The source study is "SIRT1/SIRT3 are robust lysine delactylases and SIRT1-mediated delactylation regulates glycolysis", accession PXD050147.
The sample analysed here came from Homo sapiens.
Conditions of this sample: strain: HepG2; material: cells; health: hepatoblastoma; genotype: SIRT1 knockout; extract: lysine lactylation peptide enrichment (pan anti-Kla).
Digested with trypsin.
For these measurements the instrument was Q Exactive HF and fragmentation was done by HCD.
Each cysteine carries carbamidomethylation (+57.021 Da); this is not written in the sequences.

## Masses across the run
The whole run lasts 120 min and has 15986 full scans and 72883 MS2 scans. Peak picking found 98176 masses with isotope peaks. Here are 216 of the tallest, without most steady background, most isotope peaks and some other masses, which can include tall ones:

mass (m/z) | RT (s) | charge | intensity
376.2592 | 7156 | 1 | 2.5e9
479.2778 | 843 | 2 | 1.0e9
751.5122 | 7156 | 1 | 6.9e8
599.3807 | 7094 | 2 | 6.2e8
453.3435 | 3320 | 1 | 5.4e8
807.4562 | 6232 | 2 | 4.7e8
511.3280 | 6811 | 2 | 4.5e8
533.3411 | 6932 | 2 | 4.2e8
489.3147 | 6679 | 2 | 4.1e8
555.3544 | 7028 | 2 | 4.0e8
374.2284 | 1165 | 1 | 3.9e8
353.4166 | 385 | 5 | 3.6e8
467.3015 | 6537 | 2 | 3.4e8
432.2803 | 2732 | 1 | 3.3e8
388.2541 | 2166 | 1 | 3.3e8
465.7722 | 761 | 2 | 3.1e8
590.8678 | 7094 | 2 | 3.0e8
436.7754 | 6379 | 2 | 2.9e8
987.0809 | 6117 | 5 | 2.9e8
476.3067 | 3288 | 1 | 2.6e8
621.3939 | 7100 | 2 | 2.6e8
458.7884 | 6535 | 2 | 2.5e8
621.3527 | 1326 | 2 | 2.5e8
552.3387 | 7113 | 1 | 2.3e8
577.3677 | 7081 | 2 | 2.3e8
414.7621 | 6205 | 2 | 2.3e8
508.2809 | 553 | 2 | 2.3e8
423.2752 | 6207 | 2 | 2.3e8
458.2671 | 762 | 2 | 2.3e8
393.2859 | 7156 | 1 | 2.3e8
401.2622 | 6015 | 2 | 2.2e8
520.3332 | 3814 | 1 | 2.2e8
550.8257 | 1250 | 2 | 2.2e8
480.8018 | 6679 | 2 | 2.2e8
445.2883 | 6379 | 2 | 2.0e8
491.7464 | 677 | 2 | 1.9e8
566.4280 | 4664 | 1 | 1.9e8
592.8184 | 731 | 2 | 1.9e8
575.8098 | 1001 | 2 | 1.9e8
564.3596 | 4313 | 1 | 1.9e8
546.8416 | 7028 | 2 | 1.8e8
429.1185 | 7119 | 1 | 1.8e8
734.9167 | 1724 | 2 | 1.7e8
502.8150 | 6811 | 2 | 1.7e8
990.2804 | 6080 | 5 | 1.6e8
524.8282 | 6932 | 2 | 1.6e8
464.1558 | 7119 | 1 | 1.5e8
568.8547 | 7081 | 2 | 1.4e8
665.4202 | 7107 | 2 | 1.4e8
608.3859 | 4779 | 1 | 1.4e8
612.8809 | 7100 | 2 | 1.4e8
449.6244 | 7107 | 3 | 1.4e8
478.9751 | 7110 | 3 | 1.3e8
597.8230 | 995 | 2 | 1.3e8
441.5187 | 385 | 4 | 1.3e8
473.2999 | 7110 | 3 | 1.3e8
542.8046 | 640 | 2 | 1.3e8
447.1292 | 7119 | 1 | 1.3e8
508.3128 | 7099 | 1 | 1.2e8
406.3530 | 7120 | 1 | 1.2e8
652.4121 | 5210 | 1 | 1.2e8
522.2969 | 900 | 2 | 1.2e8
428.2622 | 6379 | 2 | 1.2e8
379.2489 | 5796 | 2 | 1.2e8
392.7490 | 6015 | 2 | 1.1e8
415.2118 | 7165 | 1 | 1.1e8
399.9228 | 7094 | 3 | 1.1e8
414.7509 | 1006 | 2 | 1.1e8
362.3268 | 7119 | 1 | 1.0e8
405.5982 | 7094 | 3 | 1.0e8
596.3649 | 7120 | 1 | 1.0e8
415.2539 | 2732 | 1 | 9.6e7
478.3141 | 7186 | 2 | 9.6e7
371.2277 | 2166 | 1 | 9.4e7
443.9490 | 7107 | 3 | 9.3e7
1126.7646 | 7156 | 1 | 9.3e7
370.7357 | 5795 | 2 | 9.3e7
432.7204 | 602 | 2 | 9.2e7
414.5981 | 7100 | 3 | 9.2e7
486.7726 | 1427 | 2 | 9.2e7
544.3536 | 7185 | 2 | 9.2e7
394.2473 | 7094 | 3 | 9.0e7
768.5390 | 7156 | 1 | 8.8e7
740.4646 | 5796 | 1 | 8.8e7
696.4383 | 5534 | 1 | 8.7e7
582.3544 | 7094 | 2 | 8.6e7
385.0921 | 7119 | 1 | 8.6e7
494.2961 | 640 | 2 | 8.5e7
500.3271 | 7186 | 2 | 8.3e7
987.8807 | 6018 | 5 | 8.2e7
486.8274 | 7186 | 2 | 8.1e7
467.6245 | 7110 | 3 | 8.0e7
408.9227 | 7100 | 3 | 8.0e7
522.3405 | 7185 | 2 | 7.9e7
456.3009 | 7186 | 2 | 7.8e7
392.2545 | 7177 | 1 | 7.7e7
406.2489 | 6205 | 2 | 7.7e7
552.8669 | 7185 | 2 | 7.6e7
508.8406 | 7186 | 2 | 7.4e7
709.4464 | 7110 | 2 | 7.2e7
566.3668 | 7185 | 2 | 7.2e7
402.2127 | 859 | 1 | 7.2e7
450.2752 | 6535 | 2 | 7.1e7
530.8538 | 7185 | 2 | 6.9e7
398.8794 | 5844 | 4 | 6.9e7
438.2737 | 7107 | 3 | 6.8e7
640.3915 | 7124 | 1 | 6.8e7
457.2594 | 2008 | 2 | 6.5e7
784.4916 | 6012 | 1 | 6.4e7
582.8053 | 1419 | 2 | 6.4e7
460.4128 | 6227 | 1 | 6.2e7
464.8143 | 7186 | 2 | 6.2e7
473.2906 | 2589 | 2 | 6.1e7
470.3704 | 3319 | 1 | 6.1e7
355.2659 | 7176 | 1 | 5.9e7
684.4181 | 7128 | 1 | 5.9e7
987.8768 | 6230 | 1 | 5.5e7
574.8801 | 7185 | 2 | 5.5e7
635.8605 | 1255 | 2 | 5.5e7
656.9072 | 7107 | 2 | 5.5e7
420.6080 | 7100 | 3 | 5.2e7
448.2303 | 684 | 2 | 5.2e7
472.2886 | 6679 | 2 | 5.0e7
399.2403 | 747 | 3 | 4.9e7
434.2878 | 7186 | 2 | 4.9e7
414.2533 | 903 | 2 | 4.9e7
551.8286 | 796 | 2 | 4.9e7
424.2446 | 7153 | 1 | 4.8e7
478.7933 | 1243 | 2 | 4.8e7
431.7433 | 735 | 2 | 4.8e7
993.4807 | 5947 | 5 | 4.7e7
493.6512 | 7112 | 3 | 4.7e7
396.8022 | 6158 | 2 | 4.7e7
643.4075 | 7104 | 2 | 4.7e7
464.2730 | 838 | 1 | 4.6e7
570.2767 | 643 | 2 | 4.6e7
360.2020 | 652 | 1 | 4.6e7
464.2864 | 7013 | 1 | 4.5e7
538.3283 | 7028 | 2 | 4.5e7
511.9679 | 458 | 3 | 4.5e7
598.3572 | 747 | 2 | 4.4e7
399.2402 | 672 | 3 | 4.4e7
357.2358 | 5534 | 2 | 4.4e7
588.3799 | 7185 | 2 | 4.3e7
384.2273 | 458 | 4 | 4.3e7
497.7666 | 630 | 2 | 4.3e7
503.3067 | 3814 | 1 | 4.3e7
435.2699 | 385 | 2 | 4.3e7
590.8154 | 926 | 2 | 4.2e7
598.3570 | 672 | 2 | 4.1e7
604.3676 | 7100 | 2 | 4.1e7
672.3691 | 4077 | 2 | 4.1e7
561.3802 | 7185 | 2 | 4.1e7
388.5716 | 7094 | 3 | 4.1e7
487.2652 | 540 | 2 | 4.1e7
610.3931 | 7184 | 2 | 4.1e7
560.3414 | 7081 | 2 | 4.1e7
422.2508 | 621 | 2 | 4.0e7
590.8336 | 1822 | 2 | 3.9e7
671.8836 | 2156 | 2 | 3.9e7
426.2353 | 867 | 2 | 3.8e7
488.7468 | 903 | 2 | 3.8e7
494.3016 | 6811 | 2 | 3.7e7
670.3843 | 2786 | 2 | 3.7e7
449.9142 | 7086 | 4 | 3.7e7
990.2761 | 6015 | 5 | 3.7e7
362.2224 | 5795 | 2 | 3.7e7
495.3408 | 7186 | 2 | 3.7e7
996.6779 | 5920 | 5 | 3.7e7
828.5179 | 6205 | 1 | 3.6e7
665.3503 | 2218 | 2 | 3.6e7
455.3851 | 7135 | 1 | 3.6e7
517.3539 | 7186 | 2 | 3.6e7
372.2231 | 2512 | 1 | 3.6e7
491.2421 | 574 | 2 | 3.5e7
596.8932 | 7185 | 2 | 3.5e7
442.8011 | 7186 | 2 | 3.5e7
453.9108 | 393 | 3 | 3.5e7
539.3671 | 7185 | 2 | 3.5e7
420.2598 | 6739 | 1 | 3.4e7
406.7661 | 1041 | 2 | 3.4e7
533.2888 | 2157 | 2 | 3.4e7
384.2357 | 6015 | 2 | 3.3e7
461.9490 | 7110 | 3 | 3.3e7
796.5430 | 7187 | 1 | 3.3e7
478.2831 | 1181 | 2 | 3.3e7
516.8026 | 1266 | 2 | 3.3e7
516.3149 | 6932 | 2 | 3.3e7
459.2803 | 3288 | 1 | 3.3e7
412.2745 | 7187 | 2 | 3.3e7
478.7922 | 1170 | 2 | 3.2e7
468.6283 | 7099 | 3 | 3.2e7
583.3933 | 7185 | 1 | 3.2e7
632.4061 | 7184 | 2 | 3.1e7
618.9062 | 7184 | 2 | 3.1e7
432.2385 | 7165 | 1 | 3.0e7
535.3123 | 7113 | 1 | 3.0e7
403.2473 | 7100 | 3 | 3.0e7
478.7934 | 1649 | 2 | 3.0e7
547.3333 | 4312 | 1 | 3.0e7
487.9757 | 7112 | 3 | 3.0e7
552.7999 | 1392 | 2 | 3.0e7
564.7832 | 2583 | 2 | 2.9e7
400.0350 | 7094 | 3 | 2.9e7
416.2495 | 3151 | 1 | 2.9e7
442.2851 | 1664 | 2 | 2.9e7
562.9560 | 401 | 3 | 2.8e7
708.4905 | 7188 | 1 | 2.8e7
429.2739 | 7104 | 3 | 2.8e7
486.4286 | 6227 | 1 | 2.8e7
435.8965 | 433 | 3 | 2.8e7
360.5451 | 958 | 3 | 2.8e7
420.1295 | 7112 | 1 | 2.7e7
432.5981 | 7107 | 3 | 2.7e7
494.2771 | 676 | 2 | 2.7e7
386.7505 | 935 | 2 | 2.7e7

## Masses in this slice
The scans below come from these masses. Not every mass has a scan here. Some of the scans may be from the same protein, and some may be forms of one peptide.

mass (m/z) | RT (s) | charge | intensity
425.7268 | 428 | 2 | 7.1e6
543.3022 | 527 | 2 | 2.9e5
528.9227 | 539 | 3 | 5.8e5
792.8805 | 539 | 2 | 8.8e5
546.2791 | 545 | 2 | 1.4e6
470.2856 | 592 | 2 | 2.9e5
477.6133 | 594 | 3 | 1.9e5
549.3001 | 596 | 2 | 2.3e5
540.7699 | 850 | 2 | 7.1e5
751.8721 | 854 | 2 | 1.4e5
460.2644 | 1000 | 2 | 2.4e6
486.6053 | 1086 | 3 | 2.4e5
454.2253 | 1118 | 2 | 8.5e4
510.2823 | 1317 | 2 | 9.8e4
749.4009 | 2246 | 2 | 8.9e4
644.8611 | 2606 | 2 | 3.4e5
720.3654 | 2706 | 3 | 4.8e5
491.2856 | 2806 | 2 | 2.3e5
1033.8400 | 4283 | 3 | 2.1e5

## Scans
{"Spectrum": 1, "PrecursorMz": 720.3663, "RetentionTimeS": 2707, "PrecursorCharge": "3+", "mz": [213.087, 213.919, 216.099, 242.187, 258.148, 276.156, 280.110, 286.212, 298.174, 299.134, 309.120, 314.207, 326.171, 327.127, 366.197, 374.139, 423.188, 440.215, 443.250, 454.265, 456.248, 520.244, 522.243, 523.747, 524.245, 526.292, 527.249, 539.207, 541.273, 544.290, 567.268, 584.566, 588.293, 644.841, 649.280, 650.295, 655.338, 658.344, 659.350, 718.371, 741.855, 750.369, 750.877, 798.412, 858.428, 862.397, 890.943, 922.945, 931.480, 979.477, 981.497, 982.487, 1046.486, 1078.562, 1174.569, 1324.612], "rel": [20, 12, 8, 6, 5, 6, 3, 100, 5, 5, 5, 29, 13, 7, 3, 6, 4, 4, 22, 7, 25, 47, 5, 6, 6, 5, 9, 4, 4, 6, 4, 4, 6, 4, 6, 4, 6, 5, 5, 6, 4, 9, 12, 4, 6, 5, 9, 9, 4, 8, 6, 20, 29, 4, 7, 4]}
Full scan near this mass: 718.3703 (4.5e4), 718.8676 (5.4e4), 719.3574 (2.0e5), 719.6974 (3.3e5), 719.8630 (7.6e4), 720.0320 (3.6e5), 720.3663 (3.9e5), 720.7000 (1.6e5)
Sequence: K(+72.02)LETNPDIKPSNVEPM(+15.99)EK selected as M+2
Confidence: probable, 90%
Peak assignments: 286.212 (a2), 520.244 (y4), 1046.486 (y9), 314.207 (b2), 456.248 (y4-CH4SO), 443.250 (b3), 213.087 (internal PD), 982.487 (y9-CH4SO), 326.171 (internal PDI), 750.877 (y13^2 iso1), 750.369 (y13^2), 527.249 (internal PSNVE), 216.099 (internal TN), 454.265 (internal PDIK), 1174.569 (y10), 327.127 (internal NPD), 242.187 (internal IK), 718.371 (y13-CH4SO^2), 374.139 (internal EPM(+15.99)), 524.245 (y9^2 iso1), 544.290 (b4), 276.156 (y2), 523.747 (y9^2), 649.280 (y5), 659.350 (b5 iso1), 658.344 (b5), 299.134 (internal PSN), 526.292 (b4-H2O), 862.397 (y7), 258.148 (y2-H2O), 440.215 (internal NPDI), 741.855 (y13-NH3^2), 423.188 (y3)

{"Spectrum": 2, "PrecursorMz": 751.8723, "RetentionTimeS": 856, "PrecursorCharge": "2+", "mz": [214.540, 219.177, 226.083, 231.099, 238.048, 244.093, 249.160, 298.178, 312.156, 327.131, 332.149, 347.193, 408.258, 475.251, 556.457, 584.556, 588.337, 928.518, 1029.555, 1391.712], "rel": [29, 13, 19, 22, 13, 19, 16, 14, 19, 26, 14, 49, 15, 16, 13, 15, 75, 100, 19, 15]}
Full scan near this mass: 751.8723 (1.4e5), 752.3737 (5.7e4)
Sequence: ENTETPAATPK(+72.02)SGK
Confidence: unlikely, 35%
Peak assignments: 928.518 (y9), 588.337 (y5), 327.131 (b3-H2O), 231.099 (internal TE), 226.083 (b2-H2O), 244.093 (b2), 1029.555 (y10), 298.178 (internal PK(+72.02))

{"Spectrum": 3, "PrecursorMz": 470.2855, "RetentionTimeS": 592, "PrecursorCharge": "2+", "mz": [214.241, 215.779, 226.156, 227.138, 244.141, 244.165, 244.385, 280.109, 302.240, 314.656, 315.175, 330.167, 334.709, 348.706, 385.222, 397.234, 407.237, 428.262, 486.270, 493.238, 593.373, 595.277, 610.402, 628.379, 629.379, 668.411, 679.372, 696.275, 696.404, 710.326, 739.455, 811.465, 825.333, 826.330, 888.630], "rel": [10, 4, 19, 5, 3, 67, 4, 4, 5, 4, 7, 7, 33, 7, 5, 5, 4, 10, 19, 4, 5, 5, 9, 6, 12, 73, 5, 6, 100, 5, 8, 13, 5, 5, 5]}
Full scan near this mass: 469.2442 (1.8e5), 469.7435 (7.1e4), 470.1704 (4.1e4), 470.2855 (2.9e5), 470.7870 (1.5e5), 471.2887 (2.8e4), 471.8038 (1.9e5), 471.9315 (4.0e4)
Sequence: K(+72.02)ERPLPK
Confidence: probable, 85%
Peak assignments: 696.404 (b5), 668.411 (a5), 244.165 (y2), 226.156 (y2-H2O), 486.270 (b3), 610.402 (y5), 739.455 (y6), 348.706 (b5^2), 330.167 (b2), 679.372 (b5-NH3), 227.138 (y2-NH3), 593.373 (y5-NH3), 397.234 (b6^2)

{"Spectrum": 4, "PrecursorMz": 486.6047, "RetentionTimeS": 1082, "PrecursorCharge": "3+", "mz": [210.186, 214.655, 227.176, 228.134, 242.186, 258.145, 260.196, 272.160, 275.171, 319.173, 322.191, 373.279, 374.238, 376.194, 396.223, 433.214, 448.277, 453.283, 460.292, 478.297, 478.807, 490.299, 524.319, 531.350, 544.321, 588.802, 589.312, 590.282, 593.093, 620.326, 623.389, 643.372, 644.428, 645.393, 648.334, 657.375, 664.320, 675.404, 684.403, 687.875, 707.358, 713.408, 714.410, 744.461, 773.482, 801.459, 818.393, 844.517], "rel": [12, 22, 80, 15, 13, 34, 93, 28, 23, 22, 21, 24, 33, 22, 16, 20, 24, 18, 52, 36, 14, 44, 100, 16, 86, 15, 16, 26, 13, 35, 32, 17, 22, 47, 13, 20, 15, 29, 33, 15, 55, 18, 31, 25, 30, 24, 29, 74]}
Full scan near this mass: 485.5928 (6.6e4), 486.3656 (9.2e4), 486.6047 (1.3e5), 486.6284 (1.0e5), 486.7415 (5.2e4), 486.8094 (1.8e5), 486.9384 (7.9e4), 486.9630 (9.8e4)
Sequence: KGPGLAVQSGDK(+72.02)TK
Confidence: unlikely, 30%
Alternatives: KGPGLAVQSGDKTK(+72.02) - unlikely, 10%
Localization is not certain.
Peak assignments (best match): 524.319 (b6), 707.358 (y6), 620.326 (y5), 623.389 (b7), 818.393 (y7-NH3), 448.277 (y3), 322.191 (b4-H2O), 453.283 (b5)

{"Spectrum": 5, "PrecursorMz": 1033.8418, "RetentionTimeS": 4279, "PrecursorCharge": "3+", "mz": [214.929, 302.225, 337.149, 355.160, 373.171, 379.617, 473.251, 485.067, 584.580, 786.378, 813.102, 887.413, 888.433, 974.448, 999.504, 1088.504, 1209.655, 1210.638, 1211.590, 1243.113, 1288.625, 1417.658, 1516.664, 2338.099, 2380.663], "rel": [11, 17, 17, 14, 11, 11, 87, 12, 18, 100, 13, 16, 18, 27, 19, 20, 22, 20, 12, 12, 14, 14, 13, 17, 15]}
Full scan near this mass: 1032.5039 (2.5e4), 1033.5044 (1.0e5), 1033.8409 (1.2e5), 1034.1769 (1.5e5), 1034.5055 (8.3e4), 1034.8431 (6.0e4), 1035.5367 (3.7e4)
Sequence: EAATLEVERPLPM(+15.99)EVEK(+72.02)NSTPSEPGSGR selected as M+1
Confidence: possible, 40%
Peak assignments: 786.378 (y8), 473.251 (y5), 974.448 (y10), 1209.655 (b11), 1088.504 (y11), 999.504 (b9), 887.413 (y9), 1288.625 (y12), 1417.658 (y13), 355.160 (b4-H2O), 373.171 (b4)

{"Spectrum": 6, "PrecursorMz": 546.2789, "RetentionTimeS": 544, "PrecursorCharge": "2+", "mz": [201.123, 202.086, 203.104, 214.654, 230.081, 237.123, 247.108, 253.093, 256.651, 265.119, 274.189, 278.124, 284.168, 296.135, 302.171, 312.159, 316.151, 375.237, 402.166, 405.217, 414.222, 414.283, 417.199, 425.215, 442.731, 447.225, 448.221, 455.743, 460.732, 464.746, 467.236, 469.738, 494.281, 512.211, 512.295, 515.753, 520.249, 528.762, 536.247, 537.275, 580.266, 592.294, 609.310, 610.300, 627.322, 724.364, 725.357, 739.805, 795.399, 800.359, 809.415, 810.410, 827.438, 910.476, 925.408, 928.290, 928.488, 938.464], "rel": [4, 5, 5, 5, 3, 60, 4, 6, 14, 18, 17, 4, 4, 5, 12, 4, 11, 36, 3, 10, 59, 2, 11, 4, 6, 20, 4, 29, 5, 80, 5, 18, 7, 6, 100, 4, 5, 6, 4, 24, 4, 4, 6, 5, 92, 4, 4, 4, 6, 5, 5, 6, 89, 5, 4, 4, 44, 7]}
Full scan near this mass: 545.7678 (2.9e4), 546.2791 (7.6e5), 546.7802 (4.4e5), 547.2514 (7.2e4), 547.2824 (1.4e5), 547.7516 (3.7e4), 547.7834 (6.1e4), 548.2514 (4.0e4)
Sequence: YTK(+72.02)DHTVR
Confidence: likely, 75%
Peak assignments: 512.295 (y4), 627.322 (y5), 827.438 (y6), 464.746 (y7^2), 237.123 (a2), 414.222 (y6^2), 928.488 (y7), 375.237 (y3), 455.743 (y7-H2O^2), 537.275 (p-H2O^2), 447.225 (b3-H2O), 265.119 (b2), 274.189 (y2), 256.651 (y4^2), 302.171 (internal TK(+72.02)), 316.151 (internal K(+72.02)D), 417.199 (internal TK(+72.02)D), 405.217 (y6-H2O^2), 494.281 (y4-H2O), 609.310 (y5-H2O), 810.410 (y6-NH3), 253.093 (internal DH), 610.300 (y5-NH3), 910.476 (y7-H2O), 800.359 (b6-H2O), 201.123 (internal TV), 247.108 (b2-H2O), 580.266 (b4)

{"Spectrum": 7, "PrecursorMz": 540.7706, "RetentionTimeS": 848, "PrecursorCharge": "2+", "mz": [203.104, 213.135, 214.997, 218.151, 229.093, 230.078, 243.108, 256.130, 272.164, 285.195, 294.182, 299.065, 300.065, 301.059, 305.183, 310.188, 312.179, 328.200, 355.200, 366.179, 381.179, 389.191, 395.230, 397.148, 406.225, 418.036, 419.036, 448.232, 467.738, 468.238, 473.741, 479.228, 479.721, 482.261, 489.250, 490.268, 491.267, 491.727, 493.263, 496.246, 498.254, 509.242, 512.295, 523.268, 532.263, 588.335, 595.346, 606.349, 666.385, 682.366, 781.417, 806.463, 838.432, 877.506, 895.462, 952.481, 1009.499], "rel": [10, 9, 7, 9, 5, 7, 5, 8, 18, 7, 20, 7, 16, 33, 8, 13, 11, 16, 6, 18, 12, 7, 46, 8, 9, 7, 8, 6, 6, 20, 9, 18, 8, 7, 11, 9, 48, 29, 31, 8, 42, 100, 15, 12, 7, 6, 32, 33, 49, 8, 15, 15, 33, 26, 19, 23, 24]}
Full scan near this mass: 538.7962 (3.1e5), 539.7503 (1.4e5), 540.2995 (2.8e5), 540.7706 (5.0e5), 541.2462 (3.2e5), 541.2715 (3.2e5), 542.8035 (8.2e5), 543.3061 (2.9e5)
Sequence: AGGGGDAK(+72.02)TFK
Confidence: likely, 75%
Peak assignments: 666.385 (y5), 395.230 (y3), 838.432 (y7), 595.346 (y4), 1009.499 (y10), 952.481 (y9), 294.182 (y2), 895.462 (y8), 781.417 (y6), 397.148 (b6-H2O), 496.246 (y10-H2O^2), 532.263 (p-NH3^2), 230.078 (internal GGD), 467.738 (y9-H2O^2), 448.232 (y8^2), 243.108 (b4), 229.093 (internal GGGG)

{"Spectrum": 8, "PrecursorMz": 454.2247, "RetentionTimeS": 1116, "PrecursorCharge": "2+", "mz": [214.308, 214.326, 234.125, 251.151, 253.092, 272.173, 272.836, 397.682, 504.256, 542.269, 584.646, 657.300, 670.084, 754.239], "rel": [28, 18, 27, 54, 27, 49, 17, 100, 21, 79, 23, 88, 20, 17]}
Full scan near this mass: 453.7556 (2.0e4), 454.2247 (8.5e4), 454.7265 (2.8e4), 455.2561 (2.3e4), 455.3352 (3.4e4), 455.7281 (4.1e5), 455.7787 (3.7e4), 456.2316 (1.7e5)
Sequence: LHDFGYR
Confidence: probable, 85%
Peak assignments: 397.682 (y6^2), 657.300 (y5), 542.269 (y4), 251.151 (b2), 253.092 (internal HD)

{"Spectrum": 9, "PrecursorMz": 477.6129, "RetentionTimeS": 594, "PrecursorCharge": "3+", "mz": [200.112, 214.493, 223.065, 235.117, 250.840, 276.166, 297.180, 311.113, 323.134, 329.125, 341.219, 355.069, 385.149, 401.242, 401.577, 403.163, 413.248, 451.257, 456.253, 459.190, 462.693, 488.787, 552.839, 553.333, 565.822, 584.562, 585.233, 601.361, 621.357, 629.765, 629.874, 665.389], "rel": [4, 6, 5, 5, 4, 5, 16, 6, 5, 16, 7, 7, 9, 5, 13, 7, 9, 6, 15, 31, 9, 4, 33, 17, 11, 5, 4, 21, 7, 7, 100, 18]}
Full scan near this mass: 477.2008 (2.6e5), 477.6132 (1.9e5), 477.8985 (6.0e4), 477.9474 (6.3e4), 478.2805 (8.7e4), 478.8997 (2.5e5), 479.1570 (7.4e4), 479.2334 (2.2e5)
Sequence: TAGPPK(+72.02)RPGRPPK
Confidence: unlikely, 30%
Peak assignments: 629.874 (y11^2), 552.839 (y9^2), 601.361 (y10^2), 665.389 (y12^2), 341.219 (y3), 621.357 (y11-NH3^2), 401.242 (y10^3)

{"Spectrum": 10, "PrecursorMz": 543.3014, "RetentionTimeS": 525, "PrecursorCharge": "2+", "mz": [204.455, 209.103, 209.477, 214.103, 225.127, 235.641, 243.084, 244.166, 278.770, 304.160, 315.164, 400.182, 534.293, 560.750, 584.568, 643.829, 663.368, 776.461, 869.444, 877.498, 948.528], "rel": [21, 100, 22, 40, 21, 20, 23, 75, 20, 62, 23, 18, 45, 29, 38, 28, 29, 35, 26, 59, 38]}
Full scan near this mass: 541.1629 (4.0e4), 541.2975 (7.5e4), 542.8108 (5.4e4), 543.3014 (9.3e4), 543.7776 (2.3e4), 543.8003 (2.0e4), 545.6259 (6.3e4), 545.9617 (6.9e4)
Sequence: HATLQK(+72.02)STK
Confidence: likely, 80%
Alternatives: HATLQKSTK(+72.02) - unlikely, 5%
Localization is not certain.
Peak assignments (best match): 209.103 (b2), 877.498 (y7), 534.293 (p-H2O^2), 948.528 (y8), 663.368 (y5)

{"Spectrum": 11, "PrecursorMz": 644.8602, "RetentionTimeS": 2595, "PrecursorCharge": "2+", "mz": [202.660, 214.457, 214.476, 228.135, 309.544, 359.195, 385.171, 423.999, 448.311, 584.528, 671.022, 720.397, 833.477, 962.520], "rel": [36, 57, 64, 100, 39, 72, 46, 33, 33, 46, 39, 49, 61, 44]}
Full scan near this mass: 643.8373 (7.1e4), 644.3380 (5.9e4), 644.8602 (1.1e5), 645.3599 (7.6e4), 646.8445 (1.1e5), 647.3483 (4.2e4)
Sequence: INVELSTK(+72.02)GQK
Confidence: unlikely, 30%
Alternatives: INVELSTKGQK(+72.02) - unlikely, 10%
Localization is not certain.
Peak assignments (best match): 228.135 (b2), 359.195 (internal TK(+72.02)G), 833.477 (y7), 720.397 (y6), 962.520 (y8)

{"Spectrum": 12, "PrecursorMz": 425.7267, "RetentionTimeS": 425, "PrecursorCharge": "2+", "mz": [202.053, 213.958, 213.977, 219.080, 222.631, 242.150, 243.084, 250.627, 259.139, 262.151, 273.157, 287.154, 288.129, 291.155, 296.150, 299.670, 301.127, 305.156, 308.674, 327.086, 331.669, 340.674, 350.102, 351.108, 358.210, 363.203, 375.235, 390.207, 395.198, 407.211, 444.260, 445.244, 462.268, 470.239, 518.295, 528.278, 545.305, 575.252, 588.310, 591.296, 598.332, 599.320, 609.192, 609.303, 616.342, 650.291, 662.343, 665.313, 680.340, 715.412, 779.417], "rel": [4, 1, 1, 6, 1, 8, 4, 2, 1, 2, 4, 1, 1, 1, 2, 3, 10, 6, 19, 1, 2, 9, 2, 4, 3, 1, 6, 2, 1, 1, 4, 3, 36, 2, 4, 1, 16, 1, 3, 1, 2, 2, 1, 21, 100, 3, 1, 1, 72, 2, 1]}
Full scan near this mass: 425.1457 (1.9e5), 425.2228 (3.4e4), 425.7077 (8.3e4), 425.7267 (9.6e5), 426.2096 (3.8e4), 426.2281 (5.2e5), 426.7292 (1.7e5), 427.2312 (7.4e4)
Sequence: AVAM(+15.99)SK(+72.02)R
Confidence: likely, 75%
Peak assignments: 616.342 (y5-CH4SO), 680.340 (y5), 462.268 (y3), 609.303 (y4), 308.674 (y5-CH4SO^2), 545.305 (y4-CH4SO), 340.674 (y5^2), 242.150 (b3), 305.156 (y4^2), 375.235 (y2), 219.080 (internal AM(+15.99)), 273.157 (y4-CH4SO^2), 444.260 (y3-H2O), 445.244 (y3-NH3), 358.210 (y2-NH3), 390.207 (y6^2), 331.669 (y5-H2O^2), 715.412 (y6-CH4SO), 296.150 (y4-H2O^2), 591.296 (y4-H2O)

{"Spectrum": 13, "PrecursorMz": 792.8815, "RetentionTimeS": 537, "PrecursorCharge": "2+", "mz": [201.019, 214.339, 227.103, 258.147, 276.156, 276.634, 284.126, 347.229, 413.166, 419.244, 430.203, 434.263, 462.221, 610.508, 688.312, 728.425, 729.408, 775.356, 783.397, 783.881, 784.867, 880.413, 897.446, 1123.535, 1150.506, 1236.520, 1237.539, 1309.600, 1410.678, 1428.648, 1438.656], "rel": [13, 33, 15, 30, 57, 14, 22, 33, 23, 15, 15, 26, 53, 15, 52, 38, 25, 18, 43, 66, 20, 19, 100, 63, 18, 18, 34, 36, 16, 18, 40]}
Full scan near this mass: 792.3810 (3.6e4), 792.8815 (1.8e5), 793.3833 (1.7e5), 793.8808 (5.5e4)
Sequence: RPK(+72.02)EAENPEGEEK
Confidence: likely, 75%
Peak assignments: 897.446 (b7), 783.881 (p-H2O^2), 1123.535 (b9), 276.156 (y2), 462.221 (y4), 688.312 (y6), 783.397 (b6), 1438.656 (b12), 1309.600 (b11), 258.147 (y2-H2O), 413.166 (internal PEGE), 284.126 (internal PEG), 880.413 (b7-NH3), 1428.648 (y12), 227.103 (internal PE)

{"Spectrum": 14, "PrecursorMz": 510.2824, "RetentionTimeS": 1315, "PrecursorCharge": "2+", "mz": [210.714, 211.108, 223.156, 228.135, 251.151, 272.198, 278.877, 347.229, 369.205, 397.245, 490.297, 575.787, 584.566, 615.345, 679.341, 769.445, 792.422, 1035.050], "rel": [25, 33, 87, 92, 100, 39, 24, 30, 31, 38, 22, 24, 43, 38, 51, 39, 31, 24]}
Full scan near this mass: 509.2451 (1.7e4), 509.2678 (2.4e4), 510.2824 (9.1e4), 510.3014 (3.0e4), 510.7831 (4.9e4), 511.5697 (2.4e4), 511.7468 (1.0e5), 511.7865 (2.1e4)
Sequence: LNIANM(+15.99)K(+72.02)K
Confidence: unlikely, 30%
Peak assignments: 228.135 (b2), 679.341 (y5), 615.345 (y5-CH4SO), 211.108 (b2-NH3), 792.422 (y6), 347.229 (y2)

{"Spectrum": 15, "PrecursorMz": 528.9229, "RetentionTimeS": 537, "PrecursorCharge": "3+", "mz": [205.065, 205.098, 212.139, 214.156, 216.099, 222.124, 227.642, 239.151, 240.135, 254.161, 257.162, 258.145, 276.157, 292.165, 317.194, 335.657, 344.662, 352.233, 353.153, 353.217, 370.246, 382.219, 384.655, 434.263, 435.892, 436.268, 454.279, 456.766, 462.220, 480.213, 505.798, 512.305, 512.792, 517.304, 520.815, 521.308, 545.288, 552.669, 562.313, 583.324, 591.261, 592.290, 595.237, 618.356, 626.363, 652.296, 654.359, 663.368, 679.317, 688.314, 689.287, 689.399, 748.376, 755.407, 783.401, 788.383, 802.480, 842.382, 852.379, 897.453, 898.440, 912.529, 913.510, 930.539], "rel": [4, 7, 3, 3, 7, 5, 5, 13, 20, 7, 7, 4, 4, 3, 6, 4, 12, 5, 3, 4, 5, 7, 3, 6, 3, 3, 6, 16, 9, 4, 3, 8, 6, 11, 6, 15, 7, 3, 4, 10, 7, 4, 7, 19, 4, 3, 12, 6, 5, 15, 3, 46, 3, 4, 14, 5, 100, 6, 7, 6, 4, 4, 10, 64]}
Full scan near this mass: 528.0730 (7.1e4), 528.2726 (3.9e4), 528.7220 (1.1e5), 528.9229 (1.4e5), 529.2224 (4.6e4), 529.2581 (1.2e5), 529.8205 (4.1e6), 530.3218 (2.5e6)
Sequence: RPK(+72.02)EAENPEGEEK
Confidence: likely, 75%
Peak assignments: 688.314 (y6), 783.401 (b6), 654.359 (b5), 344.662 (y6^2), 583.324 (b4), 462.220 (y4), 254.161 (b2), 591.261 (y5), 897.453 (b7), 454.279 (b3), 227.642 (b3^2), 335.657 (y6-H2O^2), 258.145 (y2-H2O), 276.157 (y2), 755.407 (a6), 626.363 (a5), 292.165 (b4^2), 436.268 (b3-H2O)

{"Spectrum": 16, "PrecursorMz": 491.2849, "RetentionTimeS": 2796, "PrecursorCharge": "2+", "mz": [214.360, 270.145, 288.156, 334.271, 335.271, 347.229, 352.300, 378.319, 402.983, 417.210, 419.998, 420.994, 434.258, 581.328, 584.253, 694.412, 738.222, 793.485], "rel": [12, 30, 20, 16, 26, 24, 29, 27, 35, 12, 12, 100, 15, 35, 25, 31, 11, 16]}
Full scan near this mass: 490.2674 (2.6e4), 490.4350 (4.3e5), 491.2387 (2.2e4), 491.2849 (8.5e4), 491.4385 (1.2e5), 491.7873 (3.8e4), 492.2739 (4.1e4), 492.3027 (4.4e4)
Sequence: TSVLFSK(+72.02)K
Confidence: likely, 75%
Alternatives: TSVLFSKK(+72.02) - unlikely, 10%
Localization is not certain.
Peak assignments (best match): 581.328 (y4), 694.412 (y5), 270.145 (b3-H2O), 347.229 (y2), 288.156 (b3), 793.485 (y6), 434.258 (y3)

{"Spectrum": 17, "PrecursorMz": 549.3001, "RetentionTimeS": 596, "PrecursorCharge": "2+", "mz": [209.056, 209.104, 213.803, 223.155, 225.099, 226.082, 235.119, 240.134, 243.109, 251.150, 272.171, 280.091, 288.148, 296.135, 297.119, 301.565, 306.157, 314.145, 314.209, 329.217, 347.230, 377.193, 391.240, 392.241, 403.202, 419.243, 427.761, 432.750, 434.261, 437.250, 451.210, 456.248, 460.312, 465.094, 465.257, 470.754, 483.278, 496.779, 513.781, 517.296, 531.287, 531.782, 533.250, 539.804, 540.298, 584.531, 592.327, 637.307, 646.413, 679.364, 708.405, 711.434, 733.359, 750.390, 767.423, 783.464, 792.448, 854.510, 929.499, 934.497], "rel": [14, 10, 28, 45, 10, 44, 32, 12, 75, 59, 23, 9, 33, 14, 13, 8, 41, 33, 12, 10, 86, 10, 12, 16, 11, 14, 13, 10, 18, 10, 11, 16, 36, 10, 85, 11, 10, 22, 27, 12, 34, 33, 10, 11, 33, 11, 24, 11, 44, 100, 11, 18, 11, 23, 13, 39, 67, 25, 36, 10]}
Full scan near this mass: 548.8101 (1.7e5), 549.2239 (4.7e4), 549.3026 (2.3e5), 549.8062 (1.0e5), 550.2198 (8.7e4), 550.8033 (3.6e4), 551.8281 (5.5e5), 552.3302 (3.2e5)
Sequence: APHLSGTSK(+72.02)K
Confidence: probable, 85%
Alternatives: APHLSGTSKK(+72.02) - unlikely, 5%
Localization is not certain.
Peak assignments (best match): 679.364 (y6), 347.230 (y2), 465.257 (y8^2), 792.448 (y7), 306.157 (b3), 929.499 (y8), 288.148 (b3-H2O), 540.298 (p-H2O^2), 513.781 (y9^2), 592.327 (y5), 434.261 (y3), 456.248 (y8-H2O^2), 419.243 (b4), 517.296 (y4-H2O), 733.359 (b8-H2O), 329.217 (y2-H2O)

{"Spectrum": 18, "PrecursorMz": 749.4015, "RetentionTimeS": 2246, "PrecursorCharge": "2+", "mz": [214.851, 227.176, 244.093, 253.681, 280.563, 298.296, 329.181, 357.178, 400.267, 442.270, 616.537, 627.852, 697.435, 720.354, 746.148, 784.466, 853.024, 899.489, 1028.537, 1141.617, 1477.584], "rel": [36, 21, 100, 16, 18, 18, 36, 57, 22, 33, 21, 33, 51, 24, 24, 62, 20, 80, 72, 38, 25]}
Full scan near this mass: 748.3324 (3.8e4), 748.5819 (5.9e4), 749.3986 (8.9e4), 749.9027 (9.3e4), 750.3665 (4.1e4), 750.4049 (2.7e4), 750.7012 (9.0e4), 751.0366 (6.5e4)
Sequence: AGDLLEDSPK(+72.02)RPK
Confidence: likely, 75%
Peak assignments: 244.093 (b3), 899.489 (y7), 1028.537 (y8), 784.466 (y6), 357.178 (b4), 697.435 (y5), 1141.617 (y9), 329.181 (a4), 627.852 (y10^2), 400.267 (y3), 227.176 (internal LL)

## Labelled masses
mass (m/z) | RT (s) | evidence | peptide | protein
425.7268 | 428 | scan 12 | AVAM(+15.99)SK(+72.02)R (uncertain) | RBM14, if the peptide is right
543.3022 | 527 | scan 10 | HATLQK(+72.02)STK (site uncertain) | TRIM28
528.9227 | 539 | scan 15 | RPK(+72.02)EAENPEGEEK (uncertain) | HDGF, if the peptide is right
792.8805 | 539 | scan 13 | RPK(+72.02)EAENPEGEEK (uncertain) | HDGF, if the peptide is right
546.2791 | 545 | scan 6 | YTK(+72.02)DHTVR (uncertain) | TRIM28, if the peptide is right
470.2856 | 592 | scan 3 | K(+72.02)ERPLPK | SP2
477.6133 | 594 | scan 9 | TAGPPK(+72.02)RPGRPPK (only a guess) | BRPF1, if the peptide is right
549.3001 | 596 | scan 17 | APHLSGTSK(+72.02)K (site uncertain) | SP2
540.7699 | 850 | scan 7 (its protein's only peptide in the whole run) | AGGGGDAK(+72.02)TFK (uncertain) | FOXA1, if the peptide is right (rests on one peptide)
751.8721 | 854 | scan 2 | ENTETPAATPK(+72.02)SGK (only a guess) | BRPF1, if the peptide is right
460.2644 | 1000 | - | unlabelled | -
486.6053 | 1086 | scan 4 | KGPGLAVQSGDK(+72.02)TK (only a guess) | RBM14, if the peptide is right
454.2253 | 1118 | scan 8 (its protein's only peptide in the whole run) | LHDFGYR | NAMPT (rests on one peptide)
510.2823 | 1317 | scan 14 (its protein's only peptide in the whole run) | LNIANM(+15.99)K(+72.02)K (only a guess) | NECAP2, if the peptide is right (rests on one peptide)
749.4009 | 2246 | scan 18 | AGDLLEDSPK(+72.02)RPK (uncertain) | HDGF, if the peptide is right
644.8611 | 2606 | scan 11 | INVELSTK(+72.02)GQK (only a guess) | RBM14, if the peptide is right
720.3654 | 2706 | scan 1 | K(+72.02)LETNPDIKPSNVEPM(+15.99)EK selected as M+2 | GNL3
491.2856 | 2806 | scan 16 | TSVLFSK(+72.02)K (site uncertain) | BRPF1
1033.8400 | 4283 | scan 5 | EAATLEVERPLPM(+15.99)EVEK(+72.02)NSTPSEPGSGR selected as M+1 (only a guess) | HDGF, if the peptide is right

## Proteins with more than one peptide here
- Scans 3 and 17: 2 peptides of Transcription factor Sp2 (SP2, Q02086). These scans cover residues 391-400 and 408-414 of its 613 residues.